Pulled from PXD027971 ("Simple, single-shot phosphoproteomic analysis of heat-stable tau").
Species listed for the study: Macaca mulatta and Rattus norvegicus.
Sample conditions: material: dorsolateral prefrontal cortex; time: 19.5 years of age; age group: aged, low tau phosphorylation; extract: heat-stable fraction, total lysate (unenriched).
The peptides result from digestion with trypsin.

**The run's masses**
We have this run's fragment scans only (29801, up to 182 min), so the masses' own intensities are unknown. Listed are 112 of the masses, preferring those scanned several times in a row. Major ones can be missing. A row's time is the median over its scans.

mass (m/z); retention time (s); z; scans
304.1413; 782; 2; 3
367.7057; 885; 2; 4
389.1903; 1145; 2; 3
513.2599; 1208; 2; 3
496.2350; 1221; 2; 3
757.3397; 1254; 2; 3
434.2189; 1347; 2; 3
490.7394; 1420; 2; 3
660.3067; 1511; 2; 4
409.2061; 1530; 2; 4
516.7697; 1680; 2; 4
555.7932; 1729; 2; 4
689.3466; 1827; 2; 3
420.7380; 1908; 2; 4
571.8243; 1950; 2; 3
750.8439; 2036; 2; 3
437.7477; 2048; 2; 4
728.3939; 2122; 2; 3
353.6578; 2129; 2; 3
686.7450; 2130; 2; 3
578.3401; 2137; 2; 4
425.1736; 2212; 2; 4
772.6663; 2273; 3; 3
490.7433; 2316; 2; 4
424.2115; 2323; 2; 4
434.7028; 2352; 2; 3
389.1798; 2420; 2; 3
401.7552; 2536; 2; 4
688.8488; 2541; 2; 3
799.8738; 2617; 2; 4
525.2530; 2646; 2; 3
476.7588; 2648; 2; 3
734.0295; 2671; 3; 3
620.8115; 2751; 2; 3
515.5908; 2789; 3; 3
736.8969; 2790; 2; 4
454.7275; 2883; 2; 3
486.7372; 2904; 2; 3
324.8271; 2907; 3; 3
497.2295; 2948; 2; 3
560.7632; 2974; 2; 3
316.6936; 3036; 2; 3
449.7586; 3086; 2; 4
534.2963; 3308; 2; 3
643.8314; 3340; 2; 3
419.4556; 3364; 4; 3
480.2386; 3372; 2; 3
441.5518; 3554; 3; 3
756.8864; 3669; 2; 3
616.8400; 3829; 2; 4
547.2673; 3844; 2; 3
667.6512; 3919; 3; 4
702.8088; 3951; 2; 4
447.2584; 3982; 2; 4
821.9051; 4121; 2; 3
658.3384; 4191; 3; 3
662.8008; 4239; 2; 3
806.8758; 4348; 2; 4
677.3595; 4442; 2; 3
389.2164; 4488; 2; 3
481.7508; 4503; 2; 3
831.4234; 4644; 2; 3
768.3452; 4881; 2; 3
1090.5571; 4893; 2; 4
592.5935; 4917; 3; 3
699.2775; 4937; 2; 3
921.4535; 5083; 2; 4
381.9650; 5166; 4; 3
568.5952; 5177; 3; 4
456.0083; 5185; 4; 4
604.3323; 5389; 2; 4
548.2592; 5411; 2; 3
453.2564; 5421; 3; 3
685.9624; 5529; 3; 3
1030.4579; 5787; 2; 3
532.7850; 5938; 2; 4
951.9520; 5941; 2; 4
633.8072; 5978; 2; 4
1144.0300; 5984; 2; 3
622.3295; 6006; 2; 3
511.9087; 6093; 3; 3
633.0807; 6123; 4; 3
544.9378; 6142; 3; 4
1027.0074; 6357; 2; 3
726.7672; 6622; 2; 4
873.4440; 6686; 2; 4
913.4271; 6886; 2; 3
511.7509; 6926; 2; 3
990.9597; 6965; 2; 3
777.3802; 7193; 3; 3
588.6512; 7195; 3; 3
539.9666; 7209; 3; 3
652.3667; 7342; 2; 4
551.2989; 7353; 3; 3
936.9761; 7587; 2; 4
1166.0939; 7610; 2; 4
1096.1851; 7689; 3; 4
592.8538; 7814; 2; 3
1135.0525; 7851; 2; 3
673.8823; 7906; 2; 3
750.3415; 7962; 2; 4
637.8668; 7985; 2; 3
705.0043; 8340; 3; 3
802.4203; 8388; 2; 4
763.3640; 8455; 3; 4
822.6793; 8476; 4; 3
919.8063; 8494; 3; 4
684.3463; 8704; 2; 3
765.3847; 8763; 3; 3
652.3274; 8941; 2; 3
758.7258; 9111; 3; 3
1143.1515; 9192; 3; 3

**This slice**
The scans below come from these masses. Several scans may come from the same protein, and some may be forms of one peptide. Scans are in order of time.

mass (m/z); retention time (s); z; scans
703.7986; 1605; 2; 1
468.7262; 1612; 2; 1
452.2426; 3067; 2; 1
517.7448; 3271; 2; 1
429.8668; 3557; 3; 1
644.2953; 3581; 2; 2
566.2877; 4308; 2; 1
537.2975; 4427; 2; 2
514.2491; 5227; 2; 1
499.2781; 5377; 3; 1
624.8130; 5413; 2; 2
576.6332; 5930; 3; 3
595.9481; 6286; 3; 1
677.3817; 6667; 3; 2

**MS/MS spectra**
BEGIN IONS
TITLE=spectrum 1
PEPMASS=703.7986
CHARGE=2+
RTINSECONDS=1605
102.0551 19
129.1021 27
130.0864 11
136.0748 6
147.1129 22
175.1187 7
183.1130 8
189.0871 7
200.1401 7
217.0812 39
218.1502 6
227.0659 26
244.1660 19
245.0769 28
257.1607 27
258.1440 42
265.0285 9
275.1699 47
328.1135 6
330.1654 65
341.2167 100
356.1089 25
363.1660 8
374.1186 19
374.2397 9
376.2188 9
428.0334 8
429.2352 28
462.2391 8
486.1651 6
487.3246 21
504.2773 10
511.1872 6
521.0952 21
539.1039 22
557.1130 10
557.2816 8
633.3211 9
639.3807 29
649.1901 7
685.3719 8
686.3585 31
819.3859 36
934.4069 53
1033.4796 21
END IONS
Likeliest peptide: EDEVDGEEQTQK 99%
Protein: Craniofacial development protein 1 (CFDP1, F7G4Q8)
Assigned peaks:
a1: 102.0551
y1-H2O: 129.1021
y1-NH3: 130.0864
y1: 147.1129
a2: 217.0812
b2-H2O: 227.0659
b2: 245.0769
y2-H2O: 257.1607
y2-NH3: 258.1440
y2: 275.1699
b3-H2O: 356.1089
b3: 374.1186
y3: 376.2188
y4: 504.2773
y5: 633.3211
y7: 819.3859
y8: 934.4069
y9: 1033.4796

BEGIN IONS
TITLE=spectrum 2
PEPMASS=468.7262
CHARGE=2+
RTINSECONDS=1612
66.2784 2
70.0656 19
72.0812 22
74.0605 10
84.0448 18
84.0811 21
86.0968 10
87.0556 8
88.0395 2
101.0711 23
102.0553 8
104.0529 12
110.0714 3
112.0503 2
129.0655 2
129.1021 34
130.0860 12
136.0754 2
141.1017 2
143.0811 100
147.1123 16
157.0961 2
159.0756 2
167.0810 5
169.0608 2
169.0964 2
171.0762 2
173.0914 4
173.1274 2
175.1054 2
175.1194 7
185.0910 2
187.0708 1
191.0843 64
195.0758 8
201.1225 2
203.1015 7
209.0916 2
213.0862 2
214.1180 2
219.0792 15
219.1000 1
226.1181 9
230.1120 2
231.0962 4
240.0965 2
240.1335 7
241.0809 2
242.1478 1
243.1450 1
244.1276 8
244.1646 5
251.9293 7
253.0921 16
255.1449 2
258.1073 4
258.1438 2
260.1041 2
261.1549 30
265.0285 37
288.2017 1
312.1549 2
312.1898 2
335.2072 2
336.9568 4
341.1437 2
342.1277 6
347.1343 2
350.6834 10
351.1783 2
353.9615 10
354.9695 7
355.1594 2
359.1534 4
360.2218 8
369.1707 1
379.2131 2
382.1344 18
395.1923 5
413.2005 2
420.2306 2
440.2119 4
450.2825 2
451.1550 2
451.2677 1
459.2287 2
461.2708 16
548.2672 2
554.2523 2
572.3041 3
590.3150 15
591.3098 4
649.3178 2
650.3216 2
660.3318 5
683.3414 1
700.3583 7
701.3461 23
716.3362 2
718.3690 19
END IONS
Likeliest peptide: SMQETVNK 99%
Protein: CAP-Gly domain-containing linker protein 1 isoform a (CLIP1, H9FY73)
Assigned peaks:
imm V: 72.0812
imm T: 74.0605
imm E-H2O: 84.0448
imm K-NH3: 84.0811
imm N: 87.0556
imm Q: 101.0711
imm E: 102.0553
imm M: 104.0529
y1-H2O: 129.1021
y1-NH3: 130.0860
y1: 147.1123
a2: 191.0843
b2: 219.0792
y2-H2O: 243.1450
y2-NH3: 244.1276
y2: 261.1549
internal-QET-H2O: 341.1437
b3: 347.1343
y6-H2O²⁺: 350.6834
y6-NH3²⁺: 351.1783
internal-QET: 359.1534
y3: 360.2218
y4: 461.2708
y5-H2O: 572.3041
y5: 590.3150
y6-H2O: 700.3583
y6-NH3: 701.3461
y6: 718.3690

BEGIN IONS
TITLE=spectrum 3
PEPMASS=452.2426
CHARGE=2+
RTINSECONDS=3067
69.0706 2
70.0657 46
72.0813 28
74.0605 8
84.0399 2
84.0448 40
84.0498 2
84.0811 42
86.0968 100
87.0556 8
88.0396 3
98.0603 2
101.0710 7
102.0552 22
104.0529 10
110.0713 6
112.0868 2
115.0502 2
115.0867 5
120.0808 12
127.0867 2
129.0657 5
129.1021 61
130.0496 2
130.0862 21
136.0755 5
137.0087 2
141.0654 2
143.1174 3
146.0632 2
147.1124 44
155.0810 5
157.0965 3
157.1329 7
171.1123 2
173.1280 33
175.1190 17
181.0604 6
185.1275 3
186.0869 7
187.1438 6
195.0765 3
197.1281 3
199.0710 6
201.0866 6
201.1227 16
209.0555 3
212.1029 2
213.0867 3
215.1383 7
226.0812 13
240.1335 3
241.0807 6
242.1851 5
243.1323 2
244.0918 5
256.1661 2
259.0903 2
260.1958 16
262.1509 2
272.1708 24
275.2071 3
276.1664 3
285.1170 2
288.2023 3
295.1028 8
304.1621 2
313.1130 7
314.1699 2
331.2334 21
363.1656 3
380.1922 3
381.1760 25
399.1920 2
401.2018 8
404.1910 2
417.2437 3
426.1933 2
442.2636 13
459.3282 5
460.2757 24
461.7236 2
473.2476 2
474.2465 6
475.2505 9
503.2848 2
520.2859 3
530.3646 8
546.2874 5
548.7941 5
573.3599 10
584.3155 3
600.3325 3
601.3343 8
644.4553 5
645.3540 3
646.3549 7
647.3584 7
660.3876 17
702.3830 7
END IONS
Likeliest peptide: ENSLEAIK 95%
Protein: CAP-Gly domain-containing linker protein 1 isoform a (CLIP1, H9FY73)
Assigned peaks:
imm E-H2O: 84.0448
imm K-NH3: 84.0811
imm L/I: 86.0968
imm N: 87.0556
a1: 102.0552
y1-H2O: 129.1021
y1-NH3: 130.0862
y1: 147.1124
b2-H2O: 226.0812
y2-H2O: 242.1851
b2: 244.0918
y2: 260.1958
b3-H2O: 313.1130
internal-LEA: 314.1699
y3: 331.2334
internal-SLEA: 401.2018
b4-H2O: 426.1933
y4-H2O: 442.2636
y4: 460.2757
y5: 573.3599
y6: 660.3876

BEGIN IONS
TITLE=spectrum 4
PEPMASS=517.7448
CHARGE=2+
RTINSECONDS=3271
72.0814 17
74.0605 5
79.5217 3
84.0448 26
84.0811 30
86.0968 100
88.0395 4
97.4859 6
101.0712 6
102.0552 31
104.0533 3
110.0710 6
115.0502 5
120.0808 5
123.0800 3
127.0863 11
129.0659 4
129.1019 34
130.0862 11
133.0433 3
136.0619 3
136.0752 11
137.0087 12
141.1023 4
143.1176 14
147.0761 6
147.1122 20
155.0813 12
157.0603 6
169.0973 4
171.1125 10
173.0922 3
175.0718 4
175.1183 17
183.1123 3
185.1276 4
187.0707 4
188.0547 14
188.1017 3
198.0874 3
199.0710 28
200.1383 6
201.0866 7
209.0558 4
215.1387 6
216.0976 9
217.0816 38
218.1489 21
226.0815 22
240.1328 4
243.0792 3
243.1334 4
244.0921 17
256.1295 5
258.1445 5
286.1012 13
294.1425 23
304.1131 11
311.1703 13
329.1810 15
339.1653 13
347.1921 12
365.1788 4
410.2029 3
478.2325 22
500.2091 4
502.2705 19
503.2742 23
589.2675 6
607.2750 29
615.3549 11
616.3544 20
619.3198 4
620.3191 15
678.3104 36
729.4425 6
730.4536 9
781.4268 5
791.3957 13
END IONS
Likeliest peptide: ENLAEMEAK 99%
Protein: CAP-Gly domain-containing linker protein 1 isoform a (CLIP1, H9FY73)
Assigned peaks:
imm E-H2O: 84.0448
imm K-NH3: 84.0811
imm L/I: 86.0968
a1: 102.0552
imm M: 104.0533
y1-H2O: 129.1019
y1-NH3: 130.0862
y1: 147.1122
y2-H2O: 200.1383
a2: 216.0976
y2: 218.1489
b2-H2O: 226.0815
b2: 244.0921
a3: 329.1810
b3-H2O: 339.1653
y3: 347.1921
b4-H2O: 410.2029
y4: 478.2325
y5-H2O: 589.2675
y5: 607.2750
y6: 678.3104
y7: 791.3957

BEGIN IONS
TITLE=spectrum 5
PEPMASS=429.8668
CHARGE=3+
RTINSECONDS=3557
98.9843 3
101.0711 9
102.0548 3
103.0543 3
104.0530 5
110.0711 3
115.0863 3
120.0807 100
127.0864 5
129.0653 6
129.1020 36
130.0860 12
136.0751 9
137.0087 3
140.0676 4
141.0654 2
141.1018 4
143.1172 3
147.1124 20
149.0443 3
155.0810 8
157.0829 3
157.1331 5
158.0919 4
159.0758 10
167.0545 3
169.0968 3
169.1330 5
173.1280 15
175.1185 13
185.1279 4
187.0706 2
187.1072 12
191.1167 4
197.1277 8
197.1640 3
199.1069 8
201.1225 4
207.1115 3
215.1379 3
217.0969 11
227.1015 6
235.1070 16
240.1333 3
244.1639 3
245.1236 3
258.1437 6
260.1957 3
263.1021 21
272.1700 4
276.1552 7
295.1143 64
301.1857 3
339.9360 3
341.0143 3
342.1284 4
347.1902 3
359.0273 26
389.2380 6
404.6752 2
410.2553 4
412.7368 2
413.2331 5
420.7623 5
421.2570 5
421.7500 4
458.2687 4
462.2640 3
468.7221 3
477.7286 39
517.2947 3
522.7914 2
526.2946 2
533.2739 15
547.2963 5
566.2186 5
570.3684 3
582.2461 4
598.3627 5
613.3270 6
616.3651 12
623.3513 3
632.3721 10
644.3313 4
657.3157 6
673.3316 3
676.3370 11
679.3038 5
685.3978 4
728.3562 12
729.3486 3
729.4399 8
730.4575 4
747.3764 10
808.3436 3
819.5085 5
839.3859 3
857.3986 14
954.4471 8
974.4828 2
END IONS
Likeliest peptide: FDAPEDSHLEK 99%
Protein: Succinate dehydrogenase assembly factor 4, mitochondrial (SDHAF4, F7F317)
Assigned peaks:
imm E: 102.0548
imm H: 110.0711
imm F: 120.0807
y1-H2O: 129.1020
y1-NH3: 130.0860
y1: 147.1124
a2: 235.1070
y2-H2O: 258.1437
b2: 263.1021
y2: 276.1552
internal-PED: 342.1284
y3: 389.2380
y8-H2O²⁺: 468.7221
y8²⁺: 477.7286
y4: 526.2946
internal-PEDSH: 566.2186
y5: 613.3270
internal-PEDSHL: 679.3038
y6: 728.3562
y7-H2O: 839.3859
y7: 857.3986
y8: 954.4471

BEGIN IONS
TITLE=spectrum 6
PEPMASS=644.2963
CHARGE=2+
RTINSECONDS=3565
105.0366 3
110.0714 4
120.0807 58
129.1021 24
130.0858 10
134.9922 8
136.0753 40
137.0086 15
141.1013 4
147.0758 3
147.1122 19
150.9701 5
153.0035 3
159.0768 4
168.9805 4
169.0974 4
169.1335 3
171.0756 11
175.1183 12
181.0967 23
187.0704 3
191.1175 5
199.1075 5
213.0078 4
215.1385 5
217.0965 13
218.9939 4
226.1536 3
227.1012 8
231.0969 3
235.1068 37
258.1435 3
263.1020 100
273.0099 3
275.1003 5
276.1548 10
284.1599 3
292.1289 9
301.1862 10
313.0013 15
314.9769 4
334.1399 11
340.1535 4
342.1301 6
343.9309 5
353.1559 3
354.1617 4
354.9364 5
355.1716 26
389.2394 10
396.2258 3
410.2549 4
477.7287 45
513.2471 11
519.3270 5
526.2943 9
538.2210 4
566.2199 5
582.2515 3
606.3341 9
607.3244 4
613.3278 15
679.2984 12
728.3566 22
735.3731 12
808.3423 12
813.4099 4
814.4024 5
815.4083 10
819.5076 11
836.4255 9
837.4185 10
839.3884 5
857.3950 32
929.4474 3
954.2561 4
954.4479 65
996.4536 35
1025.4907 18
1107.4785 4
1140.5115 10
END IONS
The same neutral mass as scan 5, in a different charge state and at about the same time. Shared peaks include scan 5's y2, y3, y4, y5, y6, y7, y8 and y8²⁺.
Likeliest peptide: FDAPEDSHLEK 99%
Protein: Succinate dehydrogenase assembly factor 4, mitochondrial (SDHAF4, F7F317)
Assigned peaks:
imm H: 110.0714
imm F: 120.0807
y1-H2O: 129.1021
y1-NH3: 130.0858
internal-AP-CO: 141.1013
y1: 147.1122
internal-DA-CO: 159.0768
internal-AP: 169.0974
internal-DA: 187.0704
internal-PE-CO: 199.1075
internal-PE: 227.1012
a2: 235.1068
y2-H2O: 258.1435
b2: 263.1020
y2: 276.1548
b3: 334.1399
internal-PED: 342.1301
y3: 389.2394
y8²⁺: 477.7287
y9²⁺: 513.2471
y4: 526.2943
internal-PEDSH: 566.2199
y5: 613.3278
internal-PEDSHL: 679.2984
y6: 728.3566
y7-H2O: 839.3884
y7: 857.3950
y8: 954.4479
y9: 1025.4907
y10: 1140.5115

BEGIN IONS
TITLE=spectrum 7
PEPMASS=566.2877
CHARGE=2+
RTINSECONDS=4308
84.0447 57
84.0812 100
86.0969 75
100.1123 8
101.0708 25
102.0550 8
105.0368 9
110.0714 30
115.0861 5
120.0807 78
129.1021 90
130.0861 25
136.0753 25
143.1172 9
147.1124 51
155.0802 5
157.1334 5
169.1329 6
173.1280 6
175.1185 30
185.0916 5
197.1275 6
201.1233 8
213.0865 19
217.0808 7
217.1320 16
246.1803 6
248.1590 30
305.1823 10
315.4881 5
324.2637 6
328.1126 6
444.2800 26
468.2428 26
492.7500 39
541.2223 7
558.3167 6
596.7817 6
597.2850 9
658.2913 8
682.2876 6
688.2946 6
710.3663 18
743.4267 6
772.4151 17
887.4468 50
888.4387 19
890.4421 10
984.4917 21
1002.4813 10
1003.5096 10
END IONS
Likeliest peptide: FPDDVNPVTK 99%
Protein: Succinate dehydrogenase assembly factor 4, mitochondrial (SDHAF4, F7F317)
Assigned peaks:
imm K-NH3: 84.0812
imm F: 120.0807
y1-H2O: 129.1021
y1-NH3: 130.0861
y1: 147.1124
a2: 217.1320
y2: 248.1590
internal-PDD: 328.1126
y4: 444.2800
y9²⁺: 492.7500
internal-PDDVN: 541.2223
y5: 558.3167
b6: 688.2946
y7: 772.4151
y8: 887.4468
y9: 984.4917

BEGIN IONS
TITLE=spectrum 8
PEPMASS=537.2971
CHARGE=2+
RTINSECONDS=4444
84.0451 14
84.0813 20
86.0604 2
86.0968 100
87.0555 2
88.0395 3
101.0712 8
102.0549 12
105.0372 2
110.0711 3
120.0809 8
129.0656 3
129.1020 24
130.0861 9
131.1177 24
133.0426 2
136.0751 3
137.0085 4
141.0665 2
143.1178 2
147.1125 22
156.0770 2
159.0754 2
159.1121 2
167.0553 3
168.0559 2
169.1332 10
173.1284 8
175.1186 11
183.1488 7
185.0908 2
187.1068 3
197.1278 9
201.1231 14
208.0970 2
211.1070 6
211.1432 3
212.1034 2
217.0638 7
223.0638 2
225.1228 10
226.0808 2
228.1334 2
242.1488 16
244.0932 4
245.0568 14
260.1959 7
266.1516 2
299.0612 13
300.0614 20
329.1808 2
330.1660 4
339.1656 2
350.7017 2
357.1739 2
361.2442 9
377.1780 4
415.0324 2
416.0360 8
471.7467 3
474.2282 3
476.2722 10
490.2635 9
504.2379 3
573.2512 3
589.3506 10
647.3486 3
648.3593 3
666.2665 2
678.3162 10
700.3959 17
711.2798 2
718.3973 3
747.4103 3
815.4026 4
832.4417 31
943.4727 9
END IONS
Likeliest peptide: LQNELDTLK 99%
Protein: CAP-Gly domain-containing linker protein 1 isoform a (CLIP1, H9FY73)
Assigned peaks:
imm E-H2O: 84.0451
imm K-NH3: 84.0813
imm L/I: 86.0968
imm N: 87.0555
imm D: 88.0395
imm Q: 101.0712
imm E: 102.0549
y1-H2O: 129.1020
y1-NH3: 130.0861
y1: 147.1125
b2-NH3: 225.1228
internal-NE-H2O: 226.0808
b2: 242.1488
internal-NE: 244.0932
y2: 260.1959
internal-LDT: 330.1660
b3-NH3: 339.1656
y6-H2O²⁺: 350.7017
internal-NEL: 357.1739
y3: 361.2442
y8-H2O²⁺: 471.7467
y4: 476.2722
y5: 589.3506
y6-H2O: 700.3959
y6: 718.3973
y7-NH3: 815.4026
y7: 832.4417
y8-NH3: 943.4727

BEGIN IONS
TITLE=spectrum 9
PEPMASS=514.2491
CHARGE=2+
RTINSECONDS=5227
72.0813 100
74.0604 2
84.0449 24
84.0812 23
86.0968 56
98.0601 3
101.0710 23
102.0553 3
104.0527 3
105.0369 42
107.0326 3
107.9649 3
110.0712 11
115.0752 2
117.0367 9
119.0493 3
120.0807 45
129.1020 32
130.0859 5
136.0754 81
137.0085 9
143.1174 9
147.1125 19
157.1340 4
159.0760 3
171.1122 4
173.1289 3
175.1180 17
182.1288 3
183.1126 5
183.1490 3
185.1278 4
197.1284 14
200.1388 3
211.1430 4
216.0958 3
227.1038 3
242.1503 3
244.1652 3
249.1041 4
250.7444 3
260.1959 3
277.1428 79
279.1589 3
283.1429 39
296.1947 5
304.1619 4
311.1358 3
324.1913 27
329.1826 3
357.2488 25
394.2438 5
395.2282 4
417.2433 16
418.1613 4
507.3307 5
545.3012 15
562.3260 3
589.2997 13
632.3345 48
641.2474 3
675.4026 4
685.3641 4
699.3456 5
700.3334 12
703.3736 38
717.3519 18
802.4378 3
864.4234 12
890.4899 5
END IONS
Likeliest peptide: YFQCEPLK 90%
Protein: CAP-Gly domain-containing linker protein 1 isoform a (CLIP1, H9FY73)
Assigned peaks:
imm E-H2O: 84.0449
imm K-NH3: 84.0812
imm L/I: 86.0968
imm Q: 101.0710
imm E: 102.0553
imm F: 120.0807
y1-H2O: 129.1020
y1-NH3: 130.0859
imm Y: 136.0754
y1: 147.1125
y2: 260.1959
a2: 283.1429
b2: 311.1358
y3: 357.2488
y5: 589.2997
y6-H2O: 699.3456
y6-NH3: 700.3334
y6: 717.3519
y7: 864.4234

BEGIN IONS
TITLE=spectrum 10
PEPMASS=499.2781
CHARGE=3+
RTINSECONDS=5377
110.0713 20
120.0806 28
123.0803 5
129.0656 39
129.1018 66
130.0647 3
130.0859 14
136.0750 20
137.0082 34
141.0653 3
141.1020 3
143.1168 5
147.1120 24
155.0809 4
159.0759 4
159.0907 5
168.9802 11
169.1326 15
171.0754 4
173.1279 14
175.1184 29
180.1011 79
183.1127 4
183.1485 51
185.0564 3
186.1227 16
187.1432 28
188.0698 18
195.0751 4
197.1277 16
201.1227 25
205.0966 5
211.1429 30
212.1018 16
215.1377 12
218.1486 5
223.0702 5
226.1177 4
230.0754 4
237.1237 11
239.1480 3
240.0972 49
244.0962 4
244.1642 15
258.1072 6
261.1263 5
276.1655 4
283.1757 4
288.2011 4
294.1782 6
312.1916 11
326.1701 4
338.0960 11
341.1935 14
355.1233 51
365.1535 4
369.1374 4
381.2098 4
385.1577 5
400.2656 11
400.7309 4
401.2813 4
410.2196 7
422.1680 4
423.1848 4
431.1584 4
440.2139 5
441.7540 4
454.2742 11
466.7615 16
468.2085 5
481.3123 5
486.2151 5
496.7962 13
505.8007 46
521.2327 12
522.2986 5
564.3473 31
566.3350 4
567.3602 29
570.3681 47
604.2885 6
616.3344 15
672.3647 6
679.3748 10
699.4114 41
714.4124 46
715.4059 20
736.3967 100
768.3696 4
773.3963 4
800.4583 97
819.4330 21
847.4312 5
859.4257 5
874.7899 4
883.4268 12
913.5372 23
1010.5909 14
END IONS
Likeliest peptide: EQDLPLTEAVRPK 90%
Protein: Synapse-associated protein 1 (SYAP1, G7NSB4)
Assigned peaks:
y1-H2O: 129.1018
y1-NH3: 130.0859
y1: 147.1120
b2-H2O: 240.0972
y2: 244.1642
b2: 258.1072
internal-PLT-H2O: 294.1782
internal-PLT: 312.1916
internal-DLP: 326.1701
b3-H2O: 355.1233
y3: 400.2656
y7²⁺: 400.7309
b4-H2O: 468.2085
b4: 486.2151
y9-H2O²⁺: 496.7962
y9²⁺: 505.8007
y5: 570.3681
y6: 699.4114
y7: 800.4583
y8: 913.5372
y9: 1010.5909

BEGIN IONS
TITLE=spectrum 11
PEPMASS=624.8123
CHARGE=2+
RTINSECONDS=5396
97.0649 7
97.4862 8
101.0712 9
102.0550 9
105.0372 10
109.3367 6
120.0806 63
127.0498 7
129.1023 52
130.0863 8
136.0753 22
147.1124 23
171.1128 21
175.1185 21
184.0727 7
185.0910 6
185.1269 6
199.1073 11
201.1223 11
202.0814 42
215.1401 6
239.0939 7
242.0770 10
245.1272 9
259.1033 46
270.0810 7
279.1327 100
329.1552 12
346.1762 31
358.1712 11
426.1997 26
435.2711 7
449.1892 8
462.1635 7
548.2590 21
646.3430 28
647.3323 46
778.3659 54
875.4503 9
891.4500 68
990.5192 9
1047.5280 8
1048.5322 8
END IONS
Likeliest peptide: NSGVLMVVNC[Carbamidomethyl]R 99%
Protein: COX assembly mitochondrial protein (CMC1, H9FQG0)
Assigned peaks:
y1: 175.1185
b2-H2O: 184.0727
b2: 202.0814
b3-NH3: 242.0770
b3: 259.1033
b4: 358.1712
y3: 449.1892
y4: 548.2590
y5: 647.3323
y6: 778.3659
y7: 891.4500
y8: 990.5192

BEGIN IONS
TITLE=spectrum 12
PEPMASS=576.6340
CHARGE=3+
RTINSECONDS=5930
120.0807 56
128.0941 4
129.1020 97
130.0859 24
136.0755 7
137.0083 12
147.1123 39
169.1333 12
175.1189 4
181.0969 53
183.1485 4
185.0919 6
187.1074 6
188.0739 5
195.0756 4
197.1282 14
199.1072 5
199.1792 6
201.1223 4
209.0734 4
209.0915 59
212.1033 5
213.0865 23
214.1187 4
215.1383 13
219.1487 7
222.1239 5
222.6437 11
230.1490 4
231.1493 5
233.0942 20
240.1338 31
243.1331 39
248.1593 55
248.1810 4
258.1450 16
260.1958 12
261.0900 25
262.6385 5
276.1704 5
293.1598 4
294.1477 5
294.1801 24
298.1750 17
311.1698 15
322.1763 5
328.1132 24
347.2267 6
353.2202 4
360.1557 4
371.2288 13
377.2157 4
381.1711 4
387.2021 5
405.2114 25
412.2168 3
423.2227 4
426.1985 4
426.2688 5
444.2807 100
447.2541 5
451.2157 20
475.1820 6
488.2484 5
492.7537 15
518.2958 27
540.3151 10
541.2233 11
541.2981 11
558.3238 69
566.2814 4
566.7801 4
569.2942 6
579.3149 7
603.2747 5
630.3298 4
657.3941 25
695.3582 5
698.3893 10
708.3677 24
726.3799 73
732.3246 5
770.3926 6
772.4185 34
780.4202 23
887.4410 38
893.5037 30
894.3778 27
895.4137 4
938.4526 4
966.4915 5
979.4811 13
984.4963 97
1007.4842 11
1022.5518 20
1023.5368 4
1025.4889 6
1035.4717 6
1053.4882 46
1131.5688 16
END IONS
Against scan 7, this peptide measures about 596.32 Da heavier. Shared peaks include scan 7's y1, y2, y4, y5, y7, y8, y9 and y9²⁺.
Likeliest peptide: EPLEKFPDDVNPVTK 99%
Protein: Succinate dehydrogenase assembly factor 4, mitochondrial (SDHAF4, F7F317)
Assigned peaks:
imm F: 120.0807
y1-H2O: 129.1020
y1-NH3: 130.0859
y1: 147.1123
internal-PV-CO: 169.1333
internal-PD-CO: 185.0919
internal-PV: 197.1282
a2: 199.1072
internal-VT: 201.1223
b2-H2O: 209.0915
internal-NP: 212.1033
internal-PD: 213.0865
internal-VN: 214.1187
internal-LE-CO: 215.1383
y4²⁺: 222.6437
y2-H2O: 230.1490
internal-EK-H2O: 240.1338
internal-LE: 243.1331
y2: 248.1593
internal-EK: 258.1450
internal-KF: 276.1704
internal-PVT: 298.1750
internal-VNP: 311.1698
b3-H2O: 322.1763
internal-PDD: 328.1132
y3: 347.2267
internal-LEK-H2O: 353.2202
internal-FPD: 360.1557
internal-LEK: 371.2288
internal-EKF-H2O: 387.2021
internal-EKF: 405.2114
b7-H2O²⁺: 412.2168
internal-DVNP: 426.1985
y4-H2O: 426.2688
y4: 444.2807
b4-H2O: 451.2157
internal-FPDD: 475.1820
internal-KFPD: 488.2484
y9²⁺: 492.7537
internal-LEKF: 518.2958
y5-H2O: 540.3151
internal-PDDVN: 541.2233
y5-NH3: 541.2981
y5: 558.3238
y10²⁺: 566.2814
y10²⁺+i: 566.7801
b5-H2O: 579.3149
y11²⁺: 630.3298
y6: 657.3941
b6-H2O: 726.3799
y7: 772.4185
y8: 887.4410
b8-H2O: 938.4526
y9-H2O: 966.4915
y9: 984.4963
b9-H2O: 1053.4882
y10: 1131.5688

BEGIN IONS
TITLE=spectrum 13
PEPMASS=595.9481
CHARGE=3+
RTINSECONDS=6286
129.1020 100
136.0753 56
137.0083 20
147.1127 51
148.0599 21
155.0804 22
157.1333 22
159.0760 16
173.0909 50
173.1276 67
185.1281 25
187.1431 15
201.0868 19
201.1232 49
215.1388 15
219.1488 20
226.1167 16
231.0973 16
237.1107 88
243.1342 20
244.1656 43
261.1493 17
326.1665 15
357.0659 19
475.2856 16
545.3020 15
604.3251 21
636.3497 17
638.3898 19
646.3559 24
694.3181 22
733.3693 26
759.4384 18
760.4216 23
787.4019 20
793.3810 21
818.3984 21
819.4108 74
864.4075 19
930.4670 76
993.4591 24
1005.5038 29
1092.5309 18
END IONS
Likeliest peptide: AEDQHLVEMEETLNK 99%
Protein: CAP-Gly domain-containing linker protein 1 isoform a (CLIP1, H9FY73)
Assigned peaks:
y1-H2O: 129.1020
y1: 147.1127
a2: 173.0909
b2: 201.0868
y4: 475.2856
y5: 604.3251
b6: 694.3181
y6: 733.3693
b7: 793.3810
y7: 864.4075
y8: 993.4591
y9: 1092.5309

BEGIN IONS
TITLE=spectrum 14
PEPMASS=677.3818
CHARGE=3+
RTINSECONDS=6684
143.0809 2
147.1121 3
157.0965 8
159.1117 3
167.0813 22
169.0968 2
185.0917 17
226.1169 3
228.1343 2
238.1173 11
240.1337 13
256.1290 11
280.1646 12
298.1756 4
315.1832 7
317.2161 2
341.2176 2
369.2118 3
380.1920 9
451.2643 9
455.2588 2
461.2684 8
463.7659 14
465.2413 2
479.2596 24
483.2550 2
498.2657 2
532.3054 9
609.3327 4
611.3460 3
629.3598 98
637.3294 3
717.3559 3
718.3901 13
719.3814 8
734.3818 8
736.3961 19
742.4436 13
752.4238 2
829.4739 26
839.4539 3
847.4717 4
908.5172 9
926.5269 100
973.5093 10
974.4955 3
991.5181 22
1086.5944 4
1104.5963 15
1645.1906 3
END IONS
Likeliest peptide: EKPPANVPSALPSLPAGSGLK 99%
Protein: Craniofacial development protein 1 (CFDP1, F7G4Q8)
Assigned peaks:
y1: 147.1121
internal-PS-CO: 157.0965
y3²⁺: 159.1117
internal-PS-H2O: 167.0813
b3-H2O²⁺: 169.0968
internal-PS: 185.0917
internal-PAG: 226.1169
internal-PSA-H2O: 238.1173
b2-H2O: 240.1337
internal-PSA: 256.1290
internal-LPS-H2O: 280.1646
internal-LPS: 298.1756
y7²⁺: 315.1832
y3: 317.2161
internal-PSAL: 369.2118
internal-PPAN: 380.1920
y10-NH3²⁺: 455.2588
y5: 461.2684
y10²⁺: 463.7659
internal-PPANV: 479.2596
internal-PAGSGL: 483.2550
y6: 532.3054
a6: 609.3327
y7-H2O: 611.3460
y7: 629.3598
b6: 637.3294
b7-H2O: 718.3901
b7: 736.3961
y8: 742.4436
y9: 829.4739
y10-H2O: 908.5172
y10: 926.5269
b10-H2O: 973.5093
b10-NH3: 974.4955
b10: 991.5181
b11-H2O: 1086.5944
b11: 1104.5963

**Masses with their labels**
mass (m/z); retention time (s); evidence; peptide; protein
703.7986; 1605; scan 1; EDEVDGEEQTQK; CFDP1
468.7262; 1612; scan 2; SMQETVNK; CLIP1
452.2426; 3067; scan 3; ENSLEAIK; CLIP1
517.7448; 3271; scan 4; ENLAEMEAK; CLIP1
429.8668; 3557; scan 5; FDAPEDSHLEK; SDHAF4
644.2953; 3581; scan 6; FDAPEDSHLEK; SDHAF4
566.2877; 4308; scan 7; FPDDVNPVTK; SDHAF4
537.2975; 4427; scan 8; LQNELDTLK; CLIP1
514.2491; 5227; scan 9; YFQCEPLK; CLIP1
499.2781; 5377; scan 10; EQDLPLTEAVRPK; SYAP1
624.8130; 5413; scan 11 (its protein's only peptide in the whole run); NSGVLMVVNC[Carbamidomethyl]R; CMC1 (rests on one peptide)
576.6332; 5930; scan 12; EPLEKFPDDVNPVTK; SDHAF4
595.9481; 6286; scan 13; AEDQHLVEMEETLNK; CLIP1
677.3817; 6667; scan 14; EKPPANVPSALPSLPAGSGLK; CFDP1

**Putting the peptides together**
- Scans 1 and 14: 2 peptides of Craniofacial development protein 1 (CFDP1, F7G4Q8). These scans cover residues 36-47 and 199-219 of its 347 residues.
- Scans 2, 3, 4, 8, 9 and 13: 6 peptides of CAP-Gly domain-containing linker protein 1 isoform a (CLIP1, H9FY73). These scans cover residues 108-115, 696-703, 709-723, 862-869, 889-897 and 1108-1116 of its 1429 residues.
- Scans 5, 6, 7 and 12: 3 peptides of Succinate dehydrogenase assembly factor 4, mitochondrial (SDHAF4, F7F317). These scans cover residues 58-83 of its 108 residues.